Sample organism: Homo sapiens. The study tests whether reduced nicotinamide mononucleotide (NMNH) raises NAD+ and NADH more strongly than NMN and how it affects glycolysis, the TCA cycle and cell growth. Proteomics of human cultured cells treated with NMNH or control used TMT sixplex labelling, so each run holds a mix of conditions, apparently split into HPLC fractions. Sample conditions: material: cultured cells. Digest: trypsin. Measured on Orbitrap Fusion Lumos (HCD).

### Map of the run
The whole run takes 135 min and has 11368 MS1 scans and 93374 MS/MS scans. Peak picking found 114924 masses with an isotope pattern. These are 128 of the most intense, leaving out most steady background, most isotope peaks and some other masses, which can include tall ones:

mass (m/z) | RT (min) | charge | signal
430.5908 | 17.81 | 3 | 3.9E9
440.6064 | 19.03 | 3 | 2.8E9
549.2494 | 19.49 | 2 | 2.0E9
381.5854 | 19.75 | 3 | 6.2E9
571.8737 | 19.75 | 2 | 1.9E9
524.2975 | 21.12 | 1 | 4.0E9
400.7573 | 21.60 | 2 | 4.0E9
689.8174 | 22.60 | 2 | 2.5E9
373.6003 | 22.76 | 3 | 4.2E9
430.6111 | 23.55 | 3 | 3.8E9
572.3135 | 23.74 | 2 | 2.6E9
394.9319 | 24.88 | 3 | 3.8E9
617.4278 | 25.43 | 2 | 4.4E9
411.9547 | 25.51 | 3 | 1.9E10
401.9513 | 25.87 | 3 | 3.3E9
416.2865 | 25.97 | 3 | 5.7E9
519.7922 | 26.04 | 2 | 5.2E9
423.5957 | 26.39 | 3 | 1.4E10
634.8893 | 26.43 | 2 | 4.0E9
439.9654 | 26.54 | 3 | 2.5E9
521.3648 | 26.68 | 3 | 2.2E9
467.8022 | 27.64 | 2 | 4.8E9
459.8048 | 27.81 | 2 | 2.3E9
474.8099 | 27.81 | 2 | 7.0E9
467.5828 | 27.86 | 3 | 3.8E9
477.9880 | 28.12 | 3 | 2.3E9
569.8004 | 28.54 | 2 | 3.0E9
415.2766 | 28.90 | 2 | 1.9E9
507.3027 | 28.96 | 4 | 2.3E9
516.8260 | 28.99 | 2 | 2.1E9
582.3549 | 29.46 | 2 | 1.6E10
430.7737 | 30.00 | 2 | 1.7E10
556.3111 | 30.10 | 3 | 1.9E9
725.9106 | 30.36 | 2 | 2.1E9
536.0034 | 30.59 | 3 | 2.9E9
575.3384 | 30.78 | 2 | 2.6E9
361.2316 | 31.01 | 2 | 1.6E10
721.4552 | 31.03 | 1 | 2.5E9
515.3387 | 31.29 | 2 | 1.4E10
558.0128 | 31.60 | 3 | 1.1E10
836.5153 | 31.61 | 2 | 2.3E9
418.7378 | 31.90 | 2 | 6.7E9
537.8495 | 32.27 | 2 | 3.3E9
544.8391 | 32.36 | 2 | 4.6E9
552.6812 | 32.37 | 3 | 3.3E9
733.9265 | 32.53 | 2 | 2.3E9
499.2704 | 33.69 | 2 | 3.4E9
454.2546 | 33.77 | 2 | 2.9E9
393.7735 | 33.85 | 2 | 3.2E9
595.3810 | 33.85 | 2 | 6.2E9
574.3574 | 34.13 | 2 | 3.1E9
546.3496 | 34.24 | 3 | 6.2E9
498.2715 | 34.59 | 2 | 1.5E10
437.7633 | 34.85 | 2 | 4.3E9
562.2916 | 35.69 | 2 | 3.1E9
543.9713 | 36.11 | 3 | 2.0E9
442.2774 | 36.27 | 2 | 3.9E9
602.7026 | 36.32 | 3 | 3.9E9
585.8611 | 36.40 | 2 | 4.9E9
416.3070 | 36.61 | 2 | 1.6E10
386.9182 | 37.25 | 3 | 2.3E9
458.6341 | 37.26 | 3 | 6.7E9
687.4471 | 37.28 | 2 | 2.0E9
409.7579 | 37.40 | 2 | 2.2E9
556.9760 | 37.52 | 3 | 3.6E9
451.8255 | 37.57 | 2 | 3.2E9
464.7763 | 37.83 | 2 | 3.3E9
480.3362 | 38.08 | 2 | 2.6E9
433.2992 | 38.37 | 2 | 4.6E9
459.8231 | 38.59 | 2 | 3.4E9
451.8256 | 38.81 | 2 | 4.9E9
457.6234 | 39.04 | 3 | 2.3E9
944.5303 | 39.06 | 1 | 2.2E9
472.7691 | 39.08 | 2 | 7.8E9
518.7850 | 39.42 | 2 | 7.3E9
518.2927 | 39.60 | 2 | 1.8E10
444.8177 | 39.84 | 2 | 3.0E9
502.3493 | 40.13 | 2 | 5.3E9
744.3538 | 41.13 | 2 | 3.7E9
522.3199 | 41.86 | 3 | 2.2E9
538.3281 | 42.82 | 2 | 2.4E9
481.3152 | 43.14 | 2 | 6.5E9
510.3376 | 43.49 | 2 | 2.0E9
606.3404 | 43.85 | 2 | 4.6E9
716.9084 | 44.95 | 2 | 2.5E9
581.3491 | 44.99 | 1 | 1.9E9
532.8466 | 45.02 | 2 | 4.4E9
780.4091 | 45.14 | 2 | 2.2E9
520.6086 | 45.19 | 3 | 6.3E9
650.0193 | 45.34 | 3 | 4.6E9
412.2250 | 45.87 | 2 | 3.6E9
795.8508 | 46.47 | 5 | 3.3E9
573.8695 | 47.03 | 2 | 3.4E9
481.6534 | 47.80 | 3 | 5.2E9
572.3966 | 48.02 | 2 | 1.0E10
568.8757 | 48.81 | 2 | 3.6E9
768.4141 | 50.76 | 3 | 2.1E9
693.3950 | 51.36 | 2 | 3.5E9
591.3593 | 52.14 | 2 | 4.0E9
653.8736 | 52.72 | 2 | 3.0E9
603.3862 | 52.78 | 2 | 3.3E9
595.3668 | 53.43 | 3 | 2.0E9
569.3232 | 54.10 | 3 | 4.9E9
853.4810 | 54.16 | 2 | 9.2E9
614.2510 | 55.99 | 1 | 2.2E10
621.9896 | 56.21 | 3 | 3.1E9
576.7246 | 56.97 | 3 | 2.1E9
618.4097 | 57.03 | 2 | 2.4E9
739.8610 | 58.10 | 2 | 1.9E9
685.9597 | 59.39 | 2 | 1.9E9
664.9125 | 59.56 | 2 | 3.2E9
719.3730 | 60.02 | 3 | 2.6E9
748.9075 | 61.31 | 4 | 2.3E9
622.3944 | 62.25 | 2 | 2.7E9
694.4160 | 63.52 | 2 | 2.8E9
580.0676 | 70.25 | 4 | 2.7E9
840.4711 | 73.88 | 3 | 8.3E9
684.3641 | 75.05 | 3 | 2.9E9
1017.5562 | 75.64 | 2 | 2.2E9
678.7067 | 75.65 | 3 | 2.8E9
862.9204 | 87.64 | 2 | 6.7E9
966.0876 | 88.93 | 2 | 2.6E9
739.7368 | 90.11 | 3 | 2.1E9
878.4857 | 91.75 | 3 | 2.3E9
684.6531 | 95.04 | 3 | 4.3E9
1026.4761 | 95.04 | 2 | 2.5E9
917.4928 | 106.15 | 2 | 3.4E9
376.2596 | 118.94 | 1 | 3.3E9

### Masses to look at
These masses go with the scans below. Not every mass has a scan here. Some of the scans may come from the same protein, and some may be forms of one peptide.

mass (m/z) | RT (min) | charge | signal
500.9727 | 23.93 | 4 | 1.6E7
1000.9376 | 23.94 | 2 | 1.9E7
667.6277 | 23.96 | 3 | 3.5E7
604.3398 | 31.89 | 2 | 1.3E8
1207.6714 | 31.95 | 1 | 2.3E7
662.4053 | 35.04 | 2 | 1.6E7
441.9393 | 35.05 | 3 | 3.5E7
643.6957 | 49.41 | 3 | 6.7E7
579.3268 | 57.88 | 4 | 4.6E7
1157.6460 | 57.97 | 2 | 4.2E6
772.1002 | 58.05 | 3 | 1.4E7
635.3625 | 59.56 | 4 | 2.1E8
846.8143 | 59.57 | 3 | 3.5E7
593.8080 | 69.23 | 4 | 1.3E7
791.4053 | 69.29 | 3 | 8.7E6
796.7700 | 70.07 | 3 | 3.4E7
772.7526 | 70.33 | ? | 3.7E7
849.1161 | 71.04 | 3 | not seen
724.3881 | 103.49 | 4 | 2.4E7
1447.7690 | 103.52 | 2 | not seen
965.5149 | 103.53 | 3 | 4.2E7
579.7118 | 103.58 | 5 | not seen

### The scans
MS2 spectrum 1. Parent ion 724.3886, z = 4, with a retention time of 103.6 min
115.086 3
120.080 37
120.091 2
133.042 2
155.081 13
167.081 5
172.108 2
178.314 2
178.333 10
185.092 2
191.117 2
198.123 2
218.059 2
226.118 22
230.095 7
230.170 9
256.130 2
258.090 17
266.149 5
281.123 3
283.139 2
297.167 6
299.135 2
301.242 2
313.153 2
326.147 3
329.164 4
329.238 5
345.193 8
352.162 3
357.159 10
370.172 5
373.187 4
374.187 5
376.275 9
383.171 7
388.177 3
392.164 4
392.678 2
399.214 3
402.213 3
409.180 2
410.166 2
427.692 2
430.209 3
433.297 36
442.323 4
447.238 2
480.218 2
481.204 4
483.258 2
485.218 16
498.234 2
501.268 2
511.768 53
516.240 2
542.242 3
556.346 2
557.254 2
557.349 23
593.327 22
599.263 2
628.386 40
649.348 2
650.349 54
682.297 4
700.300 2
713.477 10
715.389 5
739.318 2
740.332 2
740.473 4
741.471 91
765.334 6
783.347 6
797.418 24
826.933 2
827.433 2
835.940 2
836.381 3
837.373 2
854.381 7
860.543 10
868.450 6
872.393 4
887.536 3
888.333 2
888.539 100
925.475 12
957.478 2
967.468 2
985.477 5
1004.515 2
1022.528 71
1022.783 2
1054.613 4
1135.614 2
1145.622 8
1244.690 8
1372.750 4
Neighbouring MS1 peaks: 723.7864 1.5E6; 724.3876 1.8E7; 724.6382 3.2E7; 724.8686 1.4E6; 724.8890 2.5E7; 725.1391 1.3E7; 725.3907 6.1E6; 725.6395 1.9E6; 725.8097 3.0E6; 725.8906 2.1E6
Assignment: [TMT6plex]-VLDALFPC[Carbamidomethyl]VQGGTTAIPGAFGC[Carbamidomethyl]GK[TMT6plex]
Match confidence: firm, 99%
Other contenders: -
Peak identities: imm F at 120.080, imm C(cam) at 133.042, PG internal at 155.081, GC[Carbamidomethyl] internal at 218.059, PGA internal at 226.118, PC[Carbamidomethyl]-CO internal at 230.095, tag ion at 230.170, PC[Carbamidomethyl] internal at 258.090, y3²⁺ at 297.167, a1 at 301.242, b1 at 329.238, PC[Carbamidomethyl]V internal at 357.159, PGAF internal at 373.187, y1 at 376.275, y5²⁺ at 399.214, PGAFG internal at 430.209, y2 at 433.297, b2 at 442.323, PC[Carbamidomethyl]VQ internal at 485.218, y8²⁺ at 511.768, PC[Carbamidomethyl]VQG internal at 542.242, b3 at 557.349, y3 at 593.327, PC[Carbamidomethyl]VQGG internal at 599.263, b4 at 628.386, y4 at 650.349, a5 at 713.477, b5 at 741.471, y5 at 797.418, a6 at 860.543, y6 at 868.450, b6 at 888.539, y7 at 925.475, y8 at 1022.528, y9 at 1135.614, b8 at 1145.622, b9 at 1244.690, b10 at 1372.750

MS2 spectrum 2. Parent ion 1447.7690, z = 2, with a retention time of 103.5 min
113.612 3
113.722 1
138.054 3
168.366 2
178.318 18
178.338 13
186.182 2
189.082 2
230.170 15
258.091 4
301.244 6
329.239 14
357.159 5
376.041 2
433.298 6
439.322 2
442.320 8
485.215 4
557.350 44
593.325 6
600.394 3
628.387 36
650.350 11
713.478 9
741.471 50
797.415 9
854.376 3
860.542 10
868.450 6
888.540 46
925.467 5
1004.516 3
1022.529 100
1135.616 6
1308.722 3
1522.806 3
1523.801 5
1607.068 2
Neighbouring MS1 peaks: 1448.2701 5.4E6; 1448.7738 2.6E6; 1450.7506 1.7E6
Same neutral mass as scan 1, at another charge and at about the same time. The peaks in common include that scan's y2, y3, y4, y5, y6, y7, y8 and y9.
Assignment: [TMT6plex]-VLDALFPC[Carbamidomethyl]VQGGTTAIPGAFGC[Carbamidomethyl]GK[TMT6plex]
Match confidence: firm, 99%
Other contenders: -
Peak identities: tag ion at 230.170, PC[Carbamidomethyl] internal at 258.091, a1 at 301.244, b1 at 329.239, PC[Carbamidomethyl]V internal at 357.159, y2 at 433.298, b2 at 442.320, PC[Carbamidomethyl]VQ internal at 485.215, b3 at 557.350, y3 at 593.325, a4 at 600.394, b4 at 628.387, y4 at 650.350, a5 at 713.478, b5 at 741.471, y5 at 797.415, a6 at 860.542, y6 at 868.450, b6 at 888.540, y7 at 925.467, y8 at 1022.529, y9 at 1135.616, y14 at 1522.806, y14 M+1 at 1523.801

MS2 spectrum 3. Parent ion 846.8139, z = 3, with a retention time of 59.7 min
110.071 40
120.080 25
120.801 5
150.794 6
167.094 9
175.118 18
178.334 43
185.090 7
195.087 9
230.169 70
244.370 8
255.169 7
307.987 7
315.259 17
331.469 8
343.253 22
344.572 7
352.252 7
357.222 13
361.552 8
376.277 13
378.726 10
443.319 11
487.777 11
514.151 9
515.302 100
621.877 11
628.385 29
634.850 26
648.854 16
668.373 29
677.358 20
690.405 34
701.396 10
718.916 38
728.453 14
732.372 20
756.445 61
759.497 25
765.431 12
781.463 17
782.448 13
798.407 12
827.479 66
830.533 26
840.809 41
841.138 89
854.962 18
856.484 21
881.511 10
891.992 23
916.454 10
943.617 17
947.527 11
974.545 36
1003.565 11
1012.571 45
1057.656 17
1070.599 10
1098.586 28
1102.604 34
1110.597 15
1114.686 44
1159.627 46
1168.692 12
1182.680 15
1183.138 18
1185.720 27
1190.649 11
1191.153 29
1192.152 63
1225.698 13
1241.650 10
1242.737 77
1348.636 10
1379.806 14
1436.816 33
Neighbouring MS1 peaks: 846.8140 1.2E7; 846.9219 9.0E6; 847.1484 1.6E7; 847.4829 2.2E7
Assignment: [TMT6plex]-IGDLQAFQGHGAGNLAGLK[TMT6plex]GR
Match confidence: firm, 99%
Other contenders: -
Peak identities: imm H at 110.071, imm F at 120.080, GH-CO internal at 167.094, y1 at 175.118, GH internal at 195.087, tag ion at 230.169, a1 at 315.259, b1 at 343.253, b3 at 515.302, y11²⁺ at 621.877, b4 at 628.385, b10²⁺ at 648.854, b11²⁺ at 677.358, y12²⁺ at 690.405, y13²⁺ at 718.916, a5 at 728.453, b13-H2O²⁺ at 732.372, b5 at 756.445, y5 at 759.497, b14²⁺ at 798.407, b6 at 827.479, y6 at 830.533, p-H2O³⁺ at 840.809, p-NH3³⁺ at 841.138, b15²⁺ at 854.962, y15²⁺ at 856.484, y16²⁺ at 891.992, y7 at 943.617, y17-NH3²⁺ at 947.527, b7 at 974.545, y18²⁺ at 1012.571, y8 at 1057.656, y20²⁺ at 1098.586, b8 at 1102.604, y9 at 1114.686, b9 at 1159.627, y10-NH3 at 1168.692, y10 at 1185.720, y11-NH3 at 1225.698, y11 at 1242.737, y12 at 1379.806, y13 at 1436.816

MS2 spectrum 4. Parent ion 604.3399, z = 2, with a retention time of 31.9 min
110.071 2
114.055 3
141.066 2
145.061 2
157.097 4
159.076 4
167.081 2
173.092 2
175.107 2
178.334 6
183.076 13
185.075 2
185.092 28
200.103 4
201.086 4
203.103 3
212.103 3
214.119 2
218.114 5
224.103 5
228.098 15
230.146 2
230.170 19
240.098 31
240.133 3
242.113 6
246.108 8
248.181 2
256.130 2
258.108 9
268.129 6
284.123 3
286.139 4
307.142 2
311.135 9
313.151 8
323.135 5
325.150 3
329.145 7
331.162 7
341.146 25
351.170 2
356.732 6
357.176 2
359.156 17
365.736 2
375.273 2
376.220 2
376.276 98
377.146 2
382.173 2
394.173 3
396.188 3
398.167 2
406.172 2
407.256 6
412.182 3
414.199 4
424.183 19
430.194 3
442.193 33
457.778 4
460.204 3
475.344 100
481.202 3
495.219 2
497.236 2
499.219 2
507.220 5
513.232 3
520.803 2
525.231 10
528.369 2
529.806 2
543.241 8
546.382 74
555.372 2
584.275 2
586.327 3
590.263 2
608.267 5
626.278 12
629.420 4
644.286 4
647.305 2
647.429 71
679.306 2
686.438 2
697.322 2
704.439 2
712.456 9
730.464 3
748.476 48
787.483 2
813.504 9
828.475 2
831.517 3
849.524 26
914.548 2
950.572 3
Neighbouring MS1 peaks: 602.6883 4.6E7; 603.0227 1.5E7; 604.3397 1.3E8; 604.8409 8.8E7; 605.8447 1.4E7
Assignment: [Acetyl]-ASGTTTTAVK[TMT6plex]
Match confidence: firm, 99%
Other contenders: -
Peak identities: b1 at 114.055, GT-H2O internal at 141.066, SG internal at 145.061, GT internal at 159.076, a2 at 173.092, TT-CO internal at 175.107, b2-H2O at 183.076, TT-H2O internal at 185.092, b2 at 201.086, TT internal at 203.103, SGT-H2O internal at 228.098, tag ion at 230.170, b3-H2O at 240.098, SGT internal at 246.108, b3 at 258.108, a4 at 331.162, b4-H2O at 341.146, b4 at 359.156, y5-H2O²⁺ at 365.736, y1 at 376.276, b5-H2O at 442.193, b5 at 460.204, y2 at 475.344, y3-H2O at 528.369, b6-H2O at 543.241, y3 at 546.382, y4-H2O at 629.420, b7-H2O at 644.286, y4 at 647.429, y5-H2O at 730.464, y5 at 748.476, y6-H2O at 831.517, y6 at 849.524, y7 at 950.572

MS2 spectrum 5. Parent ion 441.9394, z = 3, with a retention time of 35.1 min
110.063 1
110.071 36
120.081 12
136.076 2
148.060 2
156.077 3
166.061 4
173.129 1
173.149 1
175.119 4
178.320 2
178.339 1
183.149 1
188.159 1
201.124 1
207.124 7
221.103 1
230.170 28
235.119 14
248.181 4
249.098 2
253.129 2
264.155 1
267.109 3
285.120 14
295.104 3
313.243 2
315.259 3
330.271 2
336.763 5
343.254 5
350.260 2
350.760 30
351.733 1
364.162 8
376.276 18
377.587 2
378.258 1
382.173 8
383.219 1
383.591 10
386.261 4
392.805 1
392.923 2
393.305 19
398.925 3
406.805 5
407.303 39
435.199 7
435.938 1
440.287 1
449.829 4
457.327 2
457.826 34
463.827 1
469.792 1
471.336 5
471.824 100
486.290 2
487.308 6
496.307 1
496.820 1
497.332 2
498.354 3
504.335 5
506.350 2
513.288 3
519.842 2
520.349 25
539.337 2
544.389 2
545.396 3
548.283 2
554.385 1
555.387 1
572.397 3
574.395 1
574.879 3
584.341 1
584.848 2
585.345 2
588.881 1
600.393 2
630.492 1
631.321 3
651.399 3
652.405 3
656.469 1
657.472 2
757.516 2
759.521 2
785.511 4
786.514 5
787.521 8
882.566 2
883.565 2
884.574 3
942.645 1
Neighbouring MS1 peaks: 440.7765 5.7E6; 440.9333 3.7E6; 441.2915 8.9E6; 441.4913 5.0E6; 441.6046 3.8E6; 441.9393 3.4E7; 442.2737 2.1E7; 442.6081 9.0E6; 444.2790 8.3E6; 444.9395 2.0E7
Assignment: [TMT6plex]-LK[TMT6plex]LEPHE
Match confidence: good, 95%
Other contenders: -
Peak identities: imm H at 110.071, y1 at 148.060, PH-CO internal at 207.124, tag ion at 230.170, PH internal at 235.119, y2-H2O at 267.109, y2 at 285.120, a1 at 315.259, b1 at 343.254, b2²⁺ at 350.760, y3-H2O at 364.162, y3 at 382.173, b3²⁺ at 407.303, p-H2O³⁺ at 435.938, b4²⁺ at 471.824, b5²⁺ at 520.349, b6²⁺ at 588.881, K[TMT6plex]LE internal at 600.393, b4 at 942.645

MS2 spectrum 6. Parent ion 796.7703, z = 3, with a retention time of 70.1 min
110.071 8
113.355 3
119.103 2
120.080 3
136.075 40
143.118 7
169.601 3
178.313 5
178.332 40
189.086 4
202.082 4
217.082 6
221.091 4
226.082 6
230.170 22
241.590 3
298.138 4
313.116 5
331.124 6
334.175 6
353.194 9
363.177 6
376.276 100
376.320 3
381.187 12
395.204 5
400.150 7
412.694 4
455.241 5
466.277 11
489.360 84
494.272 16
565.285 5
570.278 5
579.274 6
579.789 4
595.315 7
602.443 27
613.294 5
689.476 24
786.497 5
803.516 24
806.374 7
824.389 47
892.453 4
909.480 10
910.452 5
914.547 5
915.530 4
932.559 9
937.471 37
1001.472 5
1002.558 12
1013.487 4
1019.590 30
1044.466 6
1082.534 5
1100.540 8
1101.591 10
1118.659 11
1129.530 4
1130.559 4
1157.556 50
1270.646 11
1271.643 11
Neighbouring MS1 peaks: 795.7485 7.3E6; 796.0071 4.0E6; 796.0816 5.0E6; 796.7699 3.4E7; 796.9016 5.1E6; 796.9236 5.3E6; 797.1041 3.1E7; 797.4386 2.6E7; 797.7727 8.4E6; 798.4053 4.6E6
Assignment: VGSHITGGDIYGIVSENSLIK[TMT6plex]
Match confidence: firm, 99%
Other contenders: -
Peak identities: imm H at 110.071, imm Y at 136.075, SE-CO internal at 189.086, NS internal at 202.082, SE internal at 217.082, YG internal at 221.091, tag ion at 230.170, SEN-H2O internal at 313.116, SEN internal at 331.124, IYG internal at 334.175, a4 at 353.194, b4-H2O at 363.177, y1 at 376.276, b4 at 381.187, GSHI internal at 395.204, b9²⁺ at 412.694, a5 at 466.277, y2 at 489.360, b5 at 494.272, b12-H2O²⁺ at 570.278, b12²⁺ at 579.274, b6 at 595.315, y3 at 602.443, y4 at 689.476, y5-NH3 at 786.497, y5 at 803.516, b9-H2O at 806.374, b9 at 824.389, a10 at 909.480, y6-H2O at 914.547, y6-NH3 at 915.530, y6 at 932.559, b10 at 937.471, y7-NH3 at 1002.558, y7 at 1019.590, b11-H2O at 1082.534, b11 at 1100.540, y8 at 1118.659, b12 at 1157.556, b13 at 1270.646, b13 M+1 at 1271.643

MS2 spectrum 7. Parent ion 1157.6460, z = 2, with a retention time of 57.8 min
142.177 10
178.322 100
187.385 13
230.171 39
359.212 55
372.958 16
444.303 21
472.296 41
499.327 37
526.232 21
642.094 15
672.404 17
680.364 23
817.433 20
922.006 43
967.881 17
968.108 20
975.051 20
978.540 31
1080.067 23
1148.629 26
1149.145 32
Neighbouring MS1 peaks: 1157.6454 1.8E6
Assignment: [TMT6plex]-ELPAQK[TMT6plex]WWHTGALYR
Match confidence: good, 90%
Other contenders: -
Peak identities: tag ion at 230.171, b1 at 359.212, a2 at 444.303, b2 at 472.296, QK[TMT6plex]W internal at 672.404, y6 at 680.364, y7 at 817.433, y13²⁺ at 922.006, y14²⁺ at 978.540, p-H2O²⁺ at 1148.629, p-NH3²⁺ at 1149.145

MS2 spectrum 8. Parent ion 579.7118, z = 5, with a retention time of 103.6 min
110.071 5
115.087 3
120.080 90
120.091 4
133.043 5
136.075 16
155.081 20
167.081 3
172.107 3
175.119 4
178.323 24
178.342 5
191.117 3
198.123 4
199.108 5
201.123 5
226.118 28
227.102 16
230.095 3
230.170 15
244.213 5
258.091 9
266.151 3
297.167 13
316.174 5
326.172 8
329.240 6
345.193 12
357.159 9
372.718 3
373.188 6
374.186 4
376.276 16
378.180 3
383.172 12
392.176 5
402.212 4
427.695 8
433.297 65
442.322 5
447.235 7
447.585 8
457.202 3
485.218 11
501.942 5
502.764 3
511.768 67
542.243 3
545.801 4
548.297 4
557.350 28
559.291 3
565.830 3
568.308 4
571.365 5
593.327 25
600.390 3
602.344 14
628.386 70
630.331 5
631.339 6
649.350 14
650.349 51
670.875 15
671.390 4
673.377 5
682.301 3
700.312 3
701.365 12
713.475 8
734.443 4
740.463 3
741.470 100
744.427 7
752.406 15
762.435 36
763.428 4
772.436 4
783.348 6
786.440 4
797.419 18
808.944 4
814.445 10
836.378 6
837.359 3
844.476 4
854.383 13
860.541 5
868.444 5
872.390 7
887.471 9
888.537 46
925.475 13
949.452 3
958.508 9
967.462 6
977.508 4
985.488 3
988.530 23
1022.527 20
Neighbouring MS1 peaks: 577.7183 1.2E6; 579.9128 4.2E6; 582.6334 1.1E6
The same neutral mass as scan 2, at another charge and at about the same time. The peaks in common include that scan's b5, b6, y2, y3, y4, y5, y7 and y8.
Assignment: [TMT6plex]-VLDALFPC[Carbamidomethyl]VQGGTTAIPGAFGC[Carbamidomethyl]GK[TMT6plex]
Match confidence: firm, 99%
Other contenders: -
Peak identities: imm F at 120.080, imm C(cam) at 133.043, PG internal at 155.081, PGA internal at 226.118, PC[Carbamidomethyl]-CO internal at 230.095, tag ion at 230.170, PC[Carbamidomethyl] internal at 258.091, y3²⁺ at 297.167, b1 at 329.240, PC[Carbamidomethyl]V internal at 357.159, PGAF internal at 373.188, y1 at 376.276, y2 at 433.297, b2 at 442.322, PC[Carbamidomethyl]VQ internal at 485.218, y8²⁺ at 511.768, PC[Carbamidomethyl]VQG internal at 542.243, b3 at 557.350, y9²⁺ at 568.308, y3 at 593.327, a4 at 600.390, b4 at 628.386, y4 at 650.349, a5 at 713.475, b5 at 741.470, y5 at 797.419, a6 at 860.541, b6 at 888.537, y7 at 925.475, y8 at 1022.527

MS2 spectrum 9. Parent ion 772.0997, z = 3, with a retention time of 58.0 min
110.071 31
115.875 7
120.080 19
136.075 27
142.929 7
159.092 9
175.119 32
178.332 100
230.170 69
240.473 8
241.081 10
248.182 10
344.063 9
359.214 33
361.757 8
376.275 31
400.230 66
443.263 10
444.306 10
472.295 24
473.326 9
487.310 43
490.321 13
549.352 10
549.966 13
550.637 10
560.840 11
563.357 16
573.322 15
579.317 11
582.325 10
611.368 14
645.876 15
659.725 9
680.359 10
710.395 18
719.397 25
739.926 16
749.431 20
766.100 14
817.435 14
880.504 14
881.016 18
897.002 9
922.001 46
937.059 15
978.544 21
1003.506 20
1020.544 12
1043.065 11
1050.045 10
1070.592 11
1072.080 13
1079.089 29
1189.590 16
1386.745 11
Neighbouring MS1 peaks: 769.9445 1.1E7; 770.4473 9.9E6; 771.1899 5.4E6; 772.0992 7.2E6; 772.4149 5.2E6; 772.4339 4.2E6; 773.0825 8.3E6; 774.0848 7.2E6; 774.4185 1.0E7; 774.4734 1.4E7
The same neutral mass as scan 7, in a different charge state and at about the same time. Recurring here: that scan's b1, b2, y7, y13²⁺ and y14²⁺.
Assignment: [TMT6plex]-ELPAQK[TMT6plex]WWHTGALYR
Match confidence: firm, 99%
Other contenders: -
Peak identities: imm H at 110.071, imm Y at 136.075, imm W at 159.092, y1 at 175.119, tag ion at 230.170, b1 at 359.214, a2 at 444.306, b2 at 472.295, b6²⁺ at 563.357, y5 at 579.317, b8²⁺ at 749.431, p-H2O³⁺ at 766.100, y7 at 817.435, b11²⁺ at 897.002, y13²⁺ at 922.001, y14²⁺ at 978.544, y8 at 1003.506, b14²⁺ at 1070.592, y9 at 1189.590

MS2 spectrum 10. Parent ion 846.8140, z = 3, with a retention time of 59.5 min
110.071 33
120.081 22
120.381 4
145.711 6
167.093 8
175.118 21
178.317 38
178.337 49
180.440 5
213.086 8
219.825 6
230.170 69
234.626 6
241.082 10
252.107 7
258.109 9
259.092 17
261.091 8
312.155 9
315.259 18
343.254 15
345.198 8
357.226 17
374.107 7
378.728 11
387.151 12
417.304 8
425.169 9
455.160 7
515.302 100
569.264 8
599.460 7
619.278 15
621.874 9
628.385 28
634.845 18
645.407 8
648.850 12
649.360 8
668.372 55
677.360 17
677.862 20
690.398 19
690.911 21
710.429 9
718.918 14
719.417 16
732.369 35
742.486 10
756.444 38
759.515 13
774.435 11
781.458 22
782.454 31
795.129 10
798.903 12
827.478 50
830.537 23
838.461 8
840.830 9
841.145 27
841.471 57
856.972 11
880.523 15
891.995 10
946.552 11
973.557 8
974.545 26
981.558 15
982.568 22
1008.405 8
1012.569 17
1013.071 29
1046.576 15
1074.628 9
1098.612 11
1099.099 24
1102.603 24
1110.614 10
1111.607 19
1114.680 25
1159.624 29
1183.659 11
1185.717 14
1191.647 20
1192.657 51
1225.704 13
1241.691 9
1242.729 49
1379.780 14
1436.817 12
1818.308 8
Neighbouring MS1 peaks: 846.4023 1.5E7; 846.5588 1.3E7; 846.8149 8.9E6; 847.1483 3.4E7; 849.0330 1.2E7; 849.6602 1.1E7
Same precursor as scan 3 and at about the same time. Recurring here: scan 3's y11, y11²⁺, y12, y12²⁺, y13, y13²⁺, y16²⁺ and y18²⁺.
Assignment: [TMT6plex]-IGDLQAFQGHGAGNLAGLK[TMT6plex]GR
Match confidence: firm, 99%
Other contenders: -
Peak identities: imm H at 110.071, imm F at 120.081, y1 at 175.118, tag ion at 230.170, GHG internal at 252.107, a1 at 315.259, b1 at 343.254, b3 at 515.302, y11²⁺ at 621.874, b4 at 628.385, b10²⁺ at 648.850, b11²⁺ at 677.360, b11²⁺ M+1 at 677.862, y12²⁺ at 690.398, y13²⁺ at 718.918, y13²⁺ M+1 at 719.417, b13-H2O²⁺ at 732.369, y5-NH3 at 742.486, b5 at 756.444, y5 at 759.515, y14-NH3²⁺ at 774.435, b6 at 827.478, y6 at 830.537, p-NH3³⁺ at 841.145, y16²⁺ at 891.995, a7 at 946.552, b7 at 974.545, y18²⁺ at 1012.569, y18²⁺ M+1 at 1013.071, y20²⁺ at 1098.612, b8 at 1102.603, y9 at 1114.680, b9 at 1159.624, y10 at 1185.717, y11-NH3 at 1225.704, y11 at 1242.729, y12 at 1379.780, y13 at 1436.817

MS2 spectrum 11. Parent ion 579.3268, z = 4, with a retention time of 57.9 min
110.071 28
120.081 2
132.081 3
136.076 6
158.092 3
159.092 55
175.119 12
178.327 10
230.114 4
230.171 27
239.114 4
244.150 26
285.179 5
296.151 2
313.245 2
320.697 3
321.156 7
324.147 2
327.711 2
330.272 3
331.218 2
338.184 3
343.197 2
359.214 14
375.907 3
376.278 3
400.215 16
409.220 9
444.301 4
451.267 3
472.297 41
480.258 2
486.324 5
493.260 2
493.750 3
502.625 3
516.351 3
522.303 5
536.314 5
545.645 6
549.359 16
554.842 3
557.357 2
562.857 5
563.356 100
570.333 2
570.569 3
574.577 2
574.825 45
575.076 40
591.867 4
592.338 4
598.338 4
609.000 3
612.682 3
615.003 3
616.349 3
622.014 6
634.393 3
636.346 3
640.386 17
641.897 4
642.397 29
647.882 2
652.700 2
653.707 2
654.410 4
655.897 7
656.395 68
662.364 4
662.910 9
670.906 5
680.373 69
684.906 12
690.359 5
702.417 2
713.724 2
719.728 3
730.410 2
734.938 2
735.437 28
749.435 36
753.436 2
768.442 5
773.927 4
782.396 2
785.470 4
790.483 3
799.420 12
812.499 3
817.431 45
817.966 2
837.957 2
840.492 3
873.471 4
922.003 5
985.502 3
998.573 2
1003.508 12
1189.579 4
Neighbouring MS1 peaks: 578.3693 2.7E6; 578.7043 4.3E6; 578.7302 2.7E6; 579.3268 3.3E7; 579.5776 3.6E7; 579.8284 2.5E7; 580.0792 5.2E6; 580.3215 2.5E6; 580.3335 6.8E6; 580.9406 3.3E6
The same neutral mass as scan 7, at another charge and at about the same time. Shared peaks include that scan's b1, b2, y6, y7 and y13²⁺.
Assignment: [TMT6plex]-ELPAQK[TMT6plex]WWHTGALYR
Match confidence: firm, 99%
Other contenders: -
Peak identities: imm H at 110.071, imm Y at 136.076, y1-NH3 at 158.092, imm W at 159.092, y1 at 175.119, TGA internal at 230.114, tag ion at 230.171, HT internal at 239.114, WH-CO internal at 296.151, y2-NH3 at 321.156, WH internal at 324.147, a1 at 331.218, y2 at 338.184, TGAL internal at 343.197, b1 at 359.214, y7-H2O²⁺ at 400.215, y7²⁺ at 409.220, a2 at 444.301, y3 at 451.267, b2 at 472.297, QK[TMT6plex] internal at 486.324, y8-NH3²⁺ at 493.750, y4 at 522.303, b9³⁺ at 545.645, b6-NH3²⁺ at 554.842, AQK[TMT6plex] internal at 557.357, b6²⁺ at 563.356, p-H2O⁴⁺ at 574.825, p-NH3⁴⁺ at 575.076, b11³⁺ at 598.338, y13³⁺ at 615.003, b12³⁺ at 622.014, b4 at 640.386, b7-NH3²⁺ at 647.882, y14³⁺ at 652.700, PAQK[TMT6plex] internal at 654.410, b7²⁺ at 656.395, y6-H2O at 662.364, y6 at 680.373, b8²⁺ at 749.435, b5 at 768.442, y10²⁺ at 773.927, y7-H2O at 799.420, y7 at 817.431, b9²⁺ at 817.966, y11²⁺ at 837.957, PAQK[TMT6plex]W internal at 840.492, y12²⁺ at 873.471, y13²⁺ at 922.003, y8-H2O at 985.502, y8 at 1003.508, y9 at 1189.579

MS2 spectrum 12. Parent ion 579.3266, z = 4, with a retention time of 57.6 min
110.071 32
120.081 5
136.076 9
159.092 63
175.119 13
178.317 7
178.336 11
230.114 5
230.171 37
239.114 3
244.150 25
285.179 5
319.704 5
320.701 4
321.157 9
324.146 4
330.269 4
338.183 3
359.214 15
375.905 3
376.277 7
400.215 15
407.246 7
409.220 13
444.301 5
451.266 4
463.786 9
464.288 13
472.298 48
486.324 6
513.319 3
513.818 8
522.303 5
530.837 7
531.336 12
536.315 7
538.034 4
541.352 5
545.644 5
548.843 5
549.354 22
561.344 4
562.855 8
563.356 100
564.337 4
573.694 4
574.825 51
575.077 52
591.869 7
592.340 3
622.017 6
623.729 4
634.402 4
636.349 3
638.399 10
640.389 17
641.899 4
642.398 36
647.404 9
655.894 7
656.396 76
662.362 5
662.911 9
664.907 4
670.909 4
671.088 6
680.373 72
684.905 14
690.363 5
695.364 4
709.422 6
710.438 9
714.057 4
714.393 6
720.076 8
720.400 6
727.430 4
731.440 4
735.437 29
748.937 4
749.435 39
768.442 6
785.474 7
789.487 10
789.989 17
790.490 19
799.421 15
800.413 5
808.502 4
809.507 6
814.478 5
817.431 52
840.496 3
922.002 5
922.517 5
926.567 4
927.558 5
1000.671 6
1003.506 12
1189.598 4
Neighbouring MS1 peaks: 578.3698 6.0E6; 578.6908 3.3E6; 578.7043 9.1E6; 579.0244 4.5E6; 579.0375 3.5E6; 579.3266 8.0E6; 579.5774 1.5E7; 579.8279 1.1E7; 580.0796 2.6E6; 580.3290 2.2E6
Same neutral mass as scan 9, in a different charge state and at about the same time. Recurring here: scan 9's b2, b6²⁺, b8²⁺, y1, y7, y8, y9 and y13²⁺.
Assignment: [TMT6plex]-ELPAQK[TMT6plex]WWHTGALYR
Match confidence: firm, 99%
Other contenders: -
Peak identities: imm H at 110.071, imm Y at 136.076, imm W at 159.092, y1 at 175.119, TGA internal at 230.114, tag ion at 230.171, HT internal at 239.114, y2-NH3 at 321.157, WH internal at 324.146, y2 at 338.183, b1 at 359.214, y7-H2O²⁺ at 400.215, y7²⁺ at 409.220, a2 at 444.301, y3 at 451.266, b2 at 472.298, QK[TMT6plex] internal at 486.324, y4 at 522.303, a3 at 541.352, b9³⁺ at 545.644, b6²⁺ at 563.356, p-H2O⁴⁺ at 574.825, p-NH3⁴⁺ at 575.077, b12³⁺ at 622.017, b4 at 640.389, b7²⁺ at 656.396, y6-H2O at 662.362, y6 at 680.373, b14³⁺ at 714.057, b14³⁺ M+1 at 714.393, b8²⁺ at 749.435, b5 at 768.442, y7-H2O at 799.421, y7-NH3 at 800.413, y7 at 817.431, PAQK[TMT6plex]W internal at 840.496, y13²⁺ at 922.002, y8 at 1003.506, y9 at 1189.598

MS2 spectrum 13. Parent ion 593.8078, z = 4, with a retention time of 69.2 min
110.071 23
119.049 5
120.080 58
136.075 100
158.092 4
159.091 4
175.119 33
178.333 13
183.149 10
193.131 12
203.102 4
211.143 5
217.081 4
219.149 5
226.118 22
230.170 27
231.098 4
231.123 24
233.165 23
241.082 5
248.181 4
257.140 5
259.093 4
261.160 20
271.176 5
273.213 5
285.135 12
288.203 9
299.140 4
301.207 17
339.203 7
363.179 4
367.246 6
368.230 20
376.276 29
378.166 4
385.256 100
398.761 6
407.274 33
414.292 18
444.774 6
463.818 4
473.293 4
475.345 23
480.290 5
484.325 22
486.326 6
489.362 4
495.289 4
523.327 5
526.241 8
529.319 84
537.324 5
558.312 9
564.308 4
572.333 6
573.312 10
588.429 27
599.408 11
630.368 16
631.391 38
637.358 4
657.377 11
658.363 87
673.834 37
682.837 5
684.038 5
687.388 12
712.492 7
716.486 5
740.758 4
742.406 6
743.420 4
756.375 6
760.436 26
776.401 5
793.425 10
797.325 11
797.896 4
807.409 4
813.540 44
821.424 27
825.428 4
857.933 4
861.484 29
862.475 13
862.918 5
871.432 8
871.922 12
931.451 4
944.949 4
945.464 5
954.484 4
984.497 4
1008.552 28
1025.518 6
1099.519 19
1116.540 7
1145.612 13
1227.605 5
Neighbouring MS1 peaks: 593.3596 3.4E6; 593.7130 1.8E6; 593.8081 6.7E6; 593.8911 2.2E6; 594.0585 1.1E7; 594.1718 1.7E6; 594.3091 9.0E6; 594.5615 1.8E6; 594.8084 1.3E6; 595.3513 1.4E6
Assignment: ALDEYYDK[TMT6plex]HFTEFVPLR
Match confidence: firm, 99%
Other contenders: -
Peak identities: imm H at 110.071, imm F at 120.080, imm Y at 136.075, y1-NH3 at 158.092, y1 at 175.119, PL-CO internal at 183.149, y3²⁺ at 193.131, TE-CO internal at 203.102, PL internal at 211.143, tag ion at 230.170, TE internal at 231.098, HF-CO internal at 257.140, y2-NH3 at 271.176, HF internal at 285.135, y2 at 288.203, y3-H2O at 367.246, y3-NH3 at 368.230, FTE internal at 378.166, y3 at 385.256, DK[TMT6plex] internal at 473.293, y4 at 484.325, y9-H2O²⁺ at 564.308, y9²⁺ at 573.312, y5 at 631.391, b9-H2O²⁺ at 673.834, b9²⁺ at 682.837, y6-NH3 at 743.420, b10²⁺ at 756.375, y6 at 760.436, b11-H2O²⁺ at 797.896, y7 at 861.484, b12-NH3²⁺ at 862.918, b13²⁺ at 944.949, y8 at 1008.552, y9 at 1145.612, b8 at 1227.605

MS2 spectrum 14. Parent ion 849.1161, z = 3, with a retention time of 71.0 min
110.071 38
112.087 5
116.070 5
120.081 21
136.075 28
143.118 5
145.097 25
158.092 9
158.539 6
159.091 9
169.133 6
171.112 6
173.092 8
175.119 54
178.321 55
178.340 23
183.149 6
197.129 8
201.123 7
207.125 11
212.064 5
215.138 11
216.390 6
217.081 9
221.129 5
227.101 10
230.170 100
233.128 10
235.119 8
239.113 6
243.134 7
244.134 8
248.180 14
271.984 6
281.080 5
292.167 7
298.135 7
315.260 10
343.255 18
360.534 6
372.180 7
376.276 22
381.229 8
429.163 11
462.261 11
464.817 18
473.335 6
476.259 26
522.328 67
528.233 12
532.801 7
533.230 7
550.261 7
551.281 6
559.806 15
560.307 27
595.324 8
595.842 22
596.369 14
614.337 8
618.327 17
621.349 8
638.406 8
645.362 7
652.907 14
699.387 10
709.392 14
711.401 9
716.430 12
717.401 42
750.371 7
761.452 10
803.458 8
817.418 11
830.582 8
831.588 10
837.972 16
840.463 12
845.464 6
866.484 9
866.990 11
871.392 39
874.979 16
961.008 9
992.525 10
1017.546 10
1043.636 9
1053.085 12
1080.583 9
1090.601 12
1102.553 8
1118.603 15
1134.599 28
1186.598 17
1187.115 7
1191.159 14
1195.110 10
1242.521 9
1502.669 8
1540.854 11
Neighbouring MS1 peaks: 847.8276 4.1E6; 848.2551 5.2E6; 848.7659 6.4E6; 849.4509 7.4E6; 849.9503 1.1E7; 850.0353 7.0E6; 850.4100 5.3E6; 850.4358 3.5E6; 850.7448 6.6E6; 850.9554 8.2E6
Assignment: [TMT6plex]-LIK[TMT6plex]DDFLQQN[Deamidated]GYTPYDR
Match confidence: firm, 98%
Other contenders: -
Peak identities: imm R-NH3 at 112.087, imm F at 120.081, imm Y at 136.075, y1-NH3 at 158.092, y1 at 175.119, tag ion at 230.170, a1 at 315.260, b1 at 343.255, b4²⁺ at 464.817, b5²⁺ at 522.328, y4-NH3 at 533.230, y4 at 550.261, b8²⁺ at 716.430, b10²⁺ at 837.972, b11²⁺ at 866.484, b11²⁺ M+1 at 866.990, y7 at 871.392, b5 at 1043.636, y10 at 1242.521, y12 at 1502.669

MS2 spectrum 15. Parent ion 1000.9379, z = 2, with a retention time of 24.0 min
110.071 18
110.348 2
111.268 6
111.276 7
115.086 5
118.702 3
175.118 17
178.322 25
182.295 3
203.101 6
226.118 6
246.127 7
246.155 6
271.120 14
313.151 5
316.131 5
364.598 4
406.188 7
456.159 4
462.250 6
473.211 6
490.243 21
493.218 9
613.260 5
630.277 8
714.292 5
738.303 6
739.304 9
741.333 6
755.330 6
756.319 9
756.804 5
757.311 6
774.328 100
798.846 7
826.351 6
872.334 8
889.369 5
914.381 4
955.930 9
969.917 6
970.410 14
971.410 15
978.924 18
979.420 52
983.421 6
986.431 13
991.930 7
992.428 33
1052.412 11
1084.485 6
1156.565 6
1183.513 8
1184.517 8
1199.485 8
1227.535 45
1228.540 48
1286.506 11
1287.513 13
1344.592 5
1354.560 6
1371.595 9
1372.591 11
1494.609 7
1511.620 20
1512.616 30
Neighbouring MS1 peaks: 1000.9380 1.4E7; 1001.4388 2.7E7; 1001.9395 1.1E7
Assignment: TTMRPQSFYDGSHSC[Carbamidomethyl]AR
Match confidence: firm, 99%
Other contenders: -
Peak identities: imm H at 110.071, y1 at 175.118, b2 at 203.101, PQ internal at 226.118, y2 at 246.155, PQS internal at 313.151, b3-H2O at 316.131, y3 at 406.188, a4 at 462.250, b4-NH3 at 473.211, b4 at 490.243, y4 at 493.218, y5-NH3 at 613.260, y5 at 630.277, PQSFYD internal at 738.303, y13²⁺ at 756.319, y7-NH3 at 757.311, y7 at 774.328, y8-NH3 at 872.334, y8 at 889.369, p-H2O²⁺ at 991.930, p-NH3²⁺ at 992.428, y9 at 1052.412, y10 at 1199.485, b10 at 1227.535, b10 M+1 at 1228.540, y11 at 1286.506, y11 M+1 at 1287.513, b12-NH3 at 1354.560, b12 at 1371.595, b12 M+1 at 1372.591, y13-NH3 at 1494.609, y13 at 1511.620, y13 M+1 at 1512.616

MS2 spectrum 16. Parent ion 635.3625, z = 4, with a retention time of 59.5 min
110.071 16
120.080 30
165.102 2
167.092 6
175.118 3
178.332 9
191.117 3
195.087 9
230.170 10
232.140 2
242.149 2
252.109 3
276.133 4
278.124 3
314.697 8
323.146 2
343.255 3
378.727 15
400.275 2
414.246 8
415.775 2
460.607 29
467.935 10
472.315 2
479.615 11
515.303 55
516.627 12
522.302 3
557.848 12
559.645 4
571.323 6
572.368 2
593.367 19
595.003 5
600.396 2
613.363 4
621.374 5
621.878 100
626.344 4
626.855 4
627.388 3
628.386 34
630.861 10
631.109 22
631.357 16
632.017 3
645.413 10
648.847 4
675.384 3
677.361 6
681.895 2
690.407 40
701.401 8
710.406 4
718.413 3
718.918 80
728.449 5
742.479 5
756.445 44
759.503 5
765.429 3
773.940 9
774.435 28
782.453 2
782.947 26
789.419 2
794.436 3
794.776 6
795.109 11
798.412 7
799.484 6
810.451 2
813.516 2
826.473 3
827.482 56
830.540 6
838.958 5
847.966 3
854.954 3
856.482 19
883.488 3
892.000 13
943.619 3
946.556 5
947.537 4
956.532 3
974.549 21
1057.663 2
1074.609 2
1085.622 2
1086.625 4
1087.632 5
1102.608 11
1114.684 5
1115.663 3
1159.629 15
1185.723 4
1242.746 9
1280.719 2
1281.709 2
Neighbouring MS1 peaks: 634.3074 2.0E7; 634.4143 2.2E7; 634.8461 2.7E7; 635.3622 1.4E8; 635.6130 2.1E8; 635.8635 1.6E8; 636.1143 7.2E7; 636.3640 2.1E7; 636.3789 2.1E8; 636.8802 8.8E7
The same neutral mass as scan 10, at another charge and at about the same time. Shared peaks include that scan's y6, y9, y10, y11, y11²⁺, y12²⁺, y13²⁺ and y16²⁺.
Assignment: [TMT6plex]-IGDLQAFQGHGAGNLAGLK[TMT6plex]GR
Match confidence: firm, 99%
Other contenders: -
Peak identities: imm H at 110.071, imm F at 120.080, GH-CO internal at 167.092, y1 at 175.118, GH internal at 195.087, tag ion at 230.170, y2 at 232.140, LQ internal at 242.149, GHG internal at 252.109, FQ internal at 276.133, QGH internal at 323.146, b1 at 343.255, b2 at 400.275, y6²⁺ at 415.775, y12³⁺ at 460.607, y7²⁺ at 472.315, y13³⁺ at 479.615, b3 at 515.303, y14³⁺ at 522.302, y9²⁺ at 557.848, y15³⁺ at 571.323, y3-NH3 at 572.368, y10²⁺ at 593.367, y16³⁺ at 595.003, a4 at 600.396, y11-NH3²⁺ at 613.363, y11²⁺ at 621.878, b4 at 628.386, p-H2O⁴⁺ at 630.861, p-NH3⁴⁺ at 631.109, p-NH3⁴⁺ M+1 at 631.357, b10²⁺ at 648.847, y18³⁺ at 675.384, b11²⁺ at 677.361, y12-NH3²⁺ at 681.895, y12²⁺ at 690.407, y13-NH3²⁺ at 710.406, y13²⁺ at 718.918, a5 at 728.449, y5-NH3 at 742.479, b5 at 756.445, y5 at 759.503, y14-NH3²⁺ at 774.435, y14²⁺ at 782.947, b14²⁺ at 798.412, a6 at 799.484, b6-NH3 at 810.451, y6-NH3 at 813.516, b6 at 827.482, y6 at 830.540, y15-NH3²⁺ at 847.966, b15²⁺ at 854.954, y15²⁺ at 856.482, y16-NH3²⁺ at 883.488, y16²⁺ at 892.000, y7 at 943.619, a7 at 946.556, b7-H2O at 956.532, b7 at 974.549, y8 at 1057.663, a8 at 1074.609, b8 at 1102.608, y9 at 1114.684, b9 at 1159.629, y10 at 1185.723, y11 at 1242.746

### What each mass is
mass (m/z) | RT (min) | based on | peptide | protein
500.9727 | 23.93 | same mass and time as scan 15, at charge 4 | TTMRPQSFYDGSHSC[Carbamidomethyl]AR | MTAP
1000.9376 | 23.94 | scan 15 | TTMRPQSFYDGSHSC[Carbamidomethyl]AR | MTAP
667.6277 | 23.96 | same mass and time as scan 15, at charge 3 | TTMRPQSFYDGSHSC[Carbamidomethyl]AR | MTAP
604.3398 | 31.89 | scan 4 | [Acetyl]-ASGTTTTAVK[TMT6plex] | MTAP
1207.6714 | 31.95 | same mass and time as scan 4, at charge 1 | [Acetyl]-ASGTTTTAVK[TMT6plex] | MTAP
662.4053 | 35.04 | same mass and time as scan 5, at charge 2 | [TMT6plex]-LK[TMT6plex]LEPHE | SLC3A2 (or a close relative)
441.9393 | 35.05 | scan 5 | [TMT6plex]-LK[TMT6plex]LEPHE | SLC3A2 (or a close relative)
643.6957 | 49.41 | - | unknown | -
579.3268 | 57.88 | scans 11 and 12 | [TMT6plex]-ELPAQK[TMT6plex]WWHTGALYR | SLC3A2
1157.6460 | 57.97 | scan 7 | [TMT6plex]-ELPAQK[TMT6plex]WWHTGALYR | SLC3A2
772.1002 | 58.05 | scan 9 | [TMT6plex]-ELPAQK[TMT6plex]WWHTGALYR | SLC3A2
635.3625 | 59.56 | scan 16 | [TMT6plex]-IGDLQAFQGHGAGNLAGLK[TMT6plex]GR | SLC3A2
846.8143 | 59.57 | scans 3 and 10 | [TMT6plex]-IGDLQAFQGHGAGNLAGLK[TMT6plex]GR | SLC3A2
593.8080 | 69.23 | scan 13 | ALDEYYDK[TMT6plex]HFTEFVPLR | ATP6V1A
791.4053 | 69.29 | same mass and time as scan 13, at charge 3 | ALDEYYDK[TMT6plex]HFTEFVPLR | ATP6V1A
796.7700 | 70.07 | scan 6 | VGSHITGGDIYGIVSENSLIK[TMT6plex] | ATP6V1A
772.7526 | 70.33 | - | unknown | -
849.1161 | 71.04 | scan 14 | [TMT6plex]-LIK[TMT6plex]DDFLQQN[Deamidated]GYTPYDR | ATP6V1A
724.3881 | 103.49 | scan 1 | [TMT6plex]-VLDALFPC[Carbamidomethyl]VQGGTTAIPGAFGC[Carbamidomethyl]GK[TMT6plex] | ATP6V1A
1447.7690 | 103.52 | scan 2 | [TMT6plex]-VLDALFPC[Carbamidomethyl]VQGGTTAIPGAFGC[Carbamidomethyl]GK[TMT6plex] | ATP6V1A
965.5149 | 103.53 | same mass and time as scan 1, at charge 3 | [TMT6plex]-VLDALFPC[Carbamidomethyl]VQGGTTAIPGAFGC[Carbamidomethyl]GK[TMT6plex] | ATP6V1A
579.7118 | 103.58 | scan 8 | [TMT6plex]-VLDALFPC[Carbamidomethyl]VQGGTTAIPGAFGC[Carbamidomethyl]GK[TMT6plex] | ATP6V1A

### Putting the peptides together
- Scans 1, 2, 6, 8, 13 and 14: 4 peptides of V-type proton ATPase catalytic subunit A (ATP6V1A, P38606). These scans cover residues 143-163, 233-256, 460-476 and 514-530 of its 617 residues.
- Scans 3, 5, 7, 9, 10, 11, 12 and 16: 3 peptides of Amino acid transporter heavy chain SLC3A2 (SLC3A2, P08195). These scans cover residues 212-247 and 614-620 of its 630 residues. 1 of the peptides could also come from a close relative.
- Scans 4 and 15: 2 peptides of S-methyl-5'-thioadenosine phosphorylase (MTAP, Q13126). These scans cover residues 2-11 and 117-133 of its 283 residues.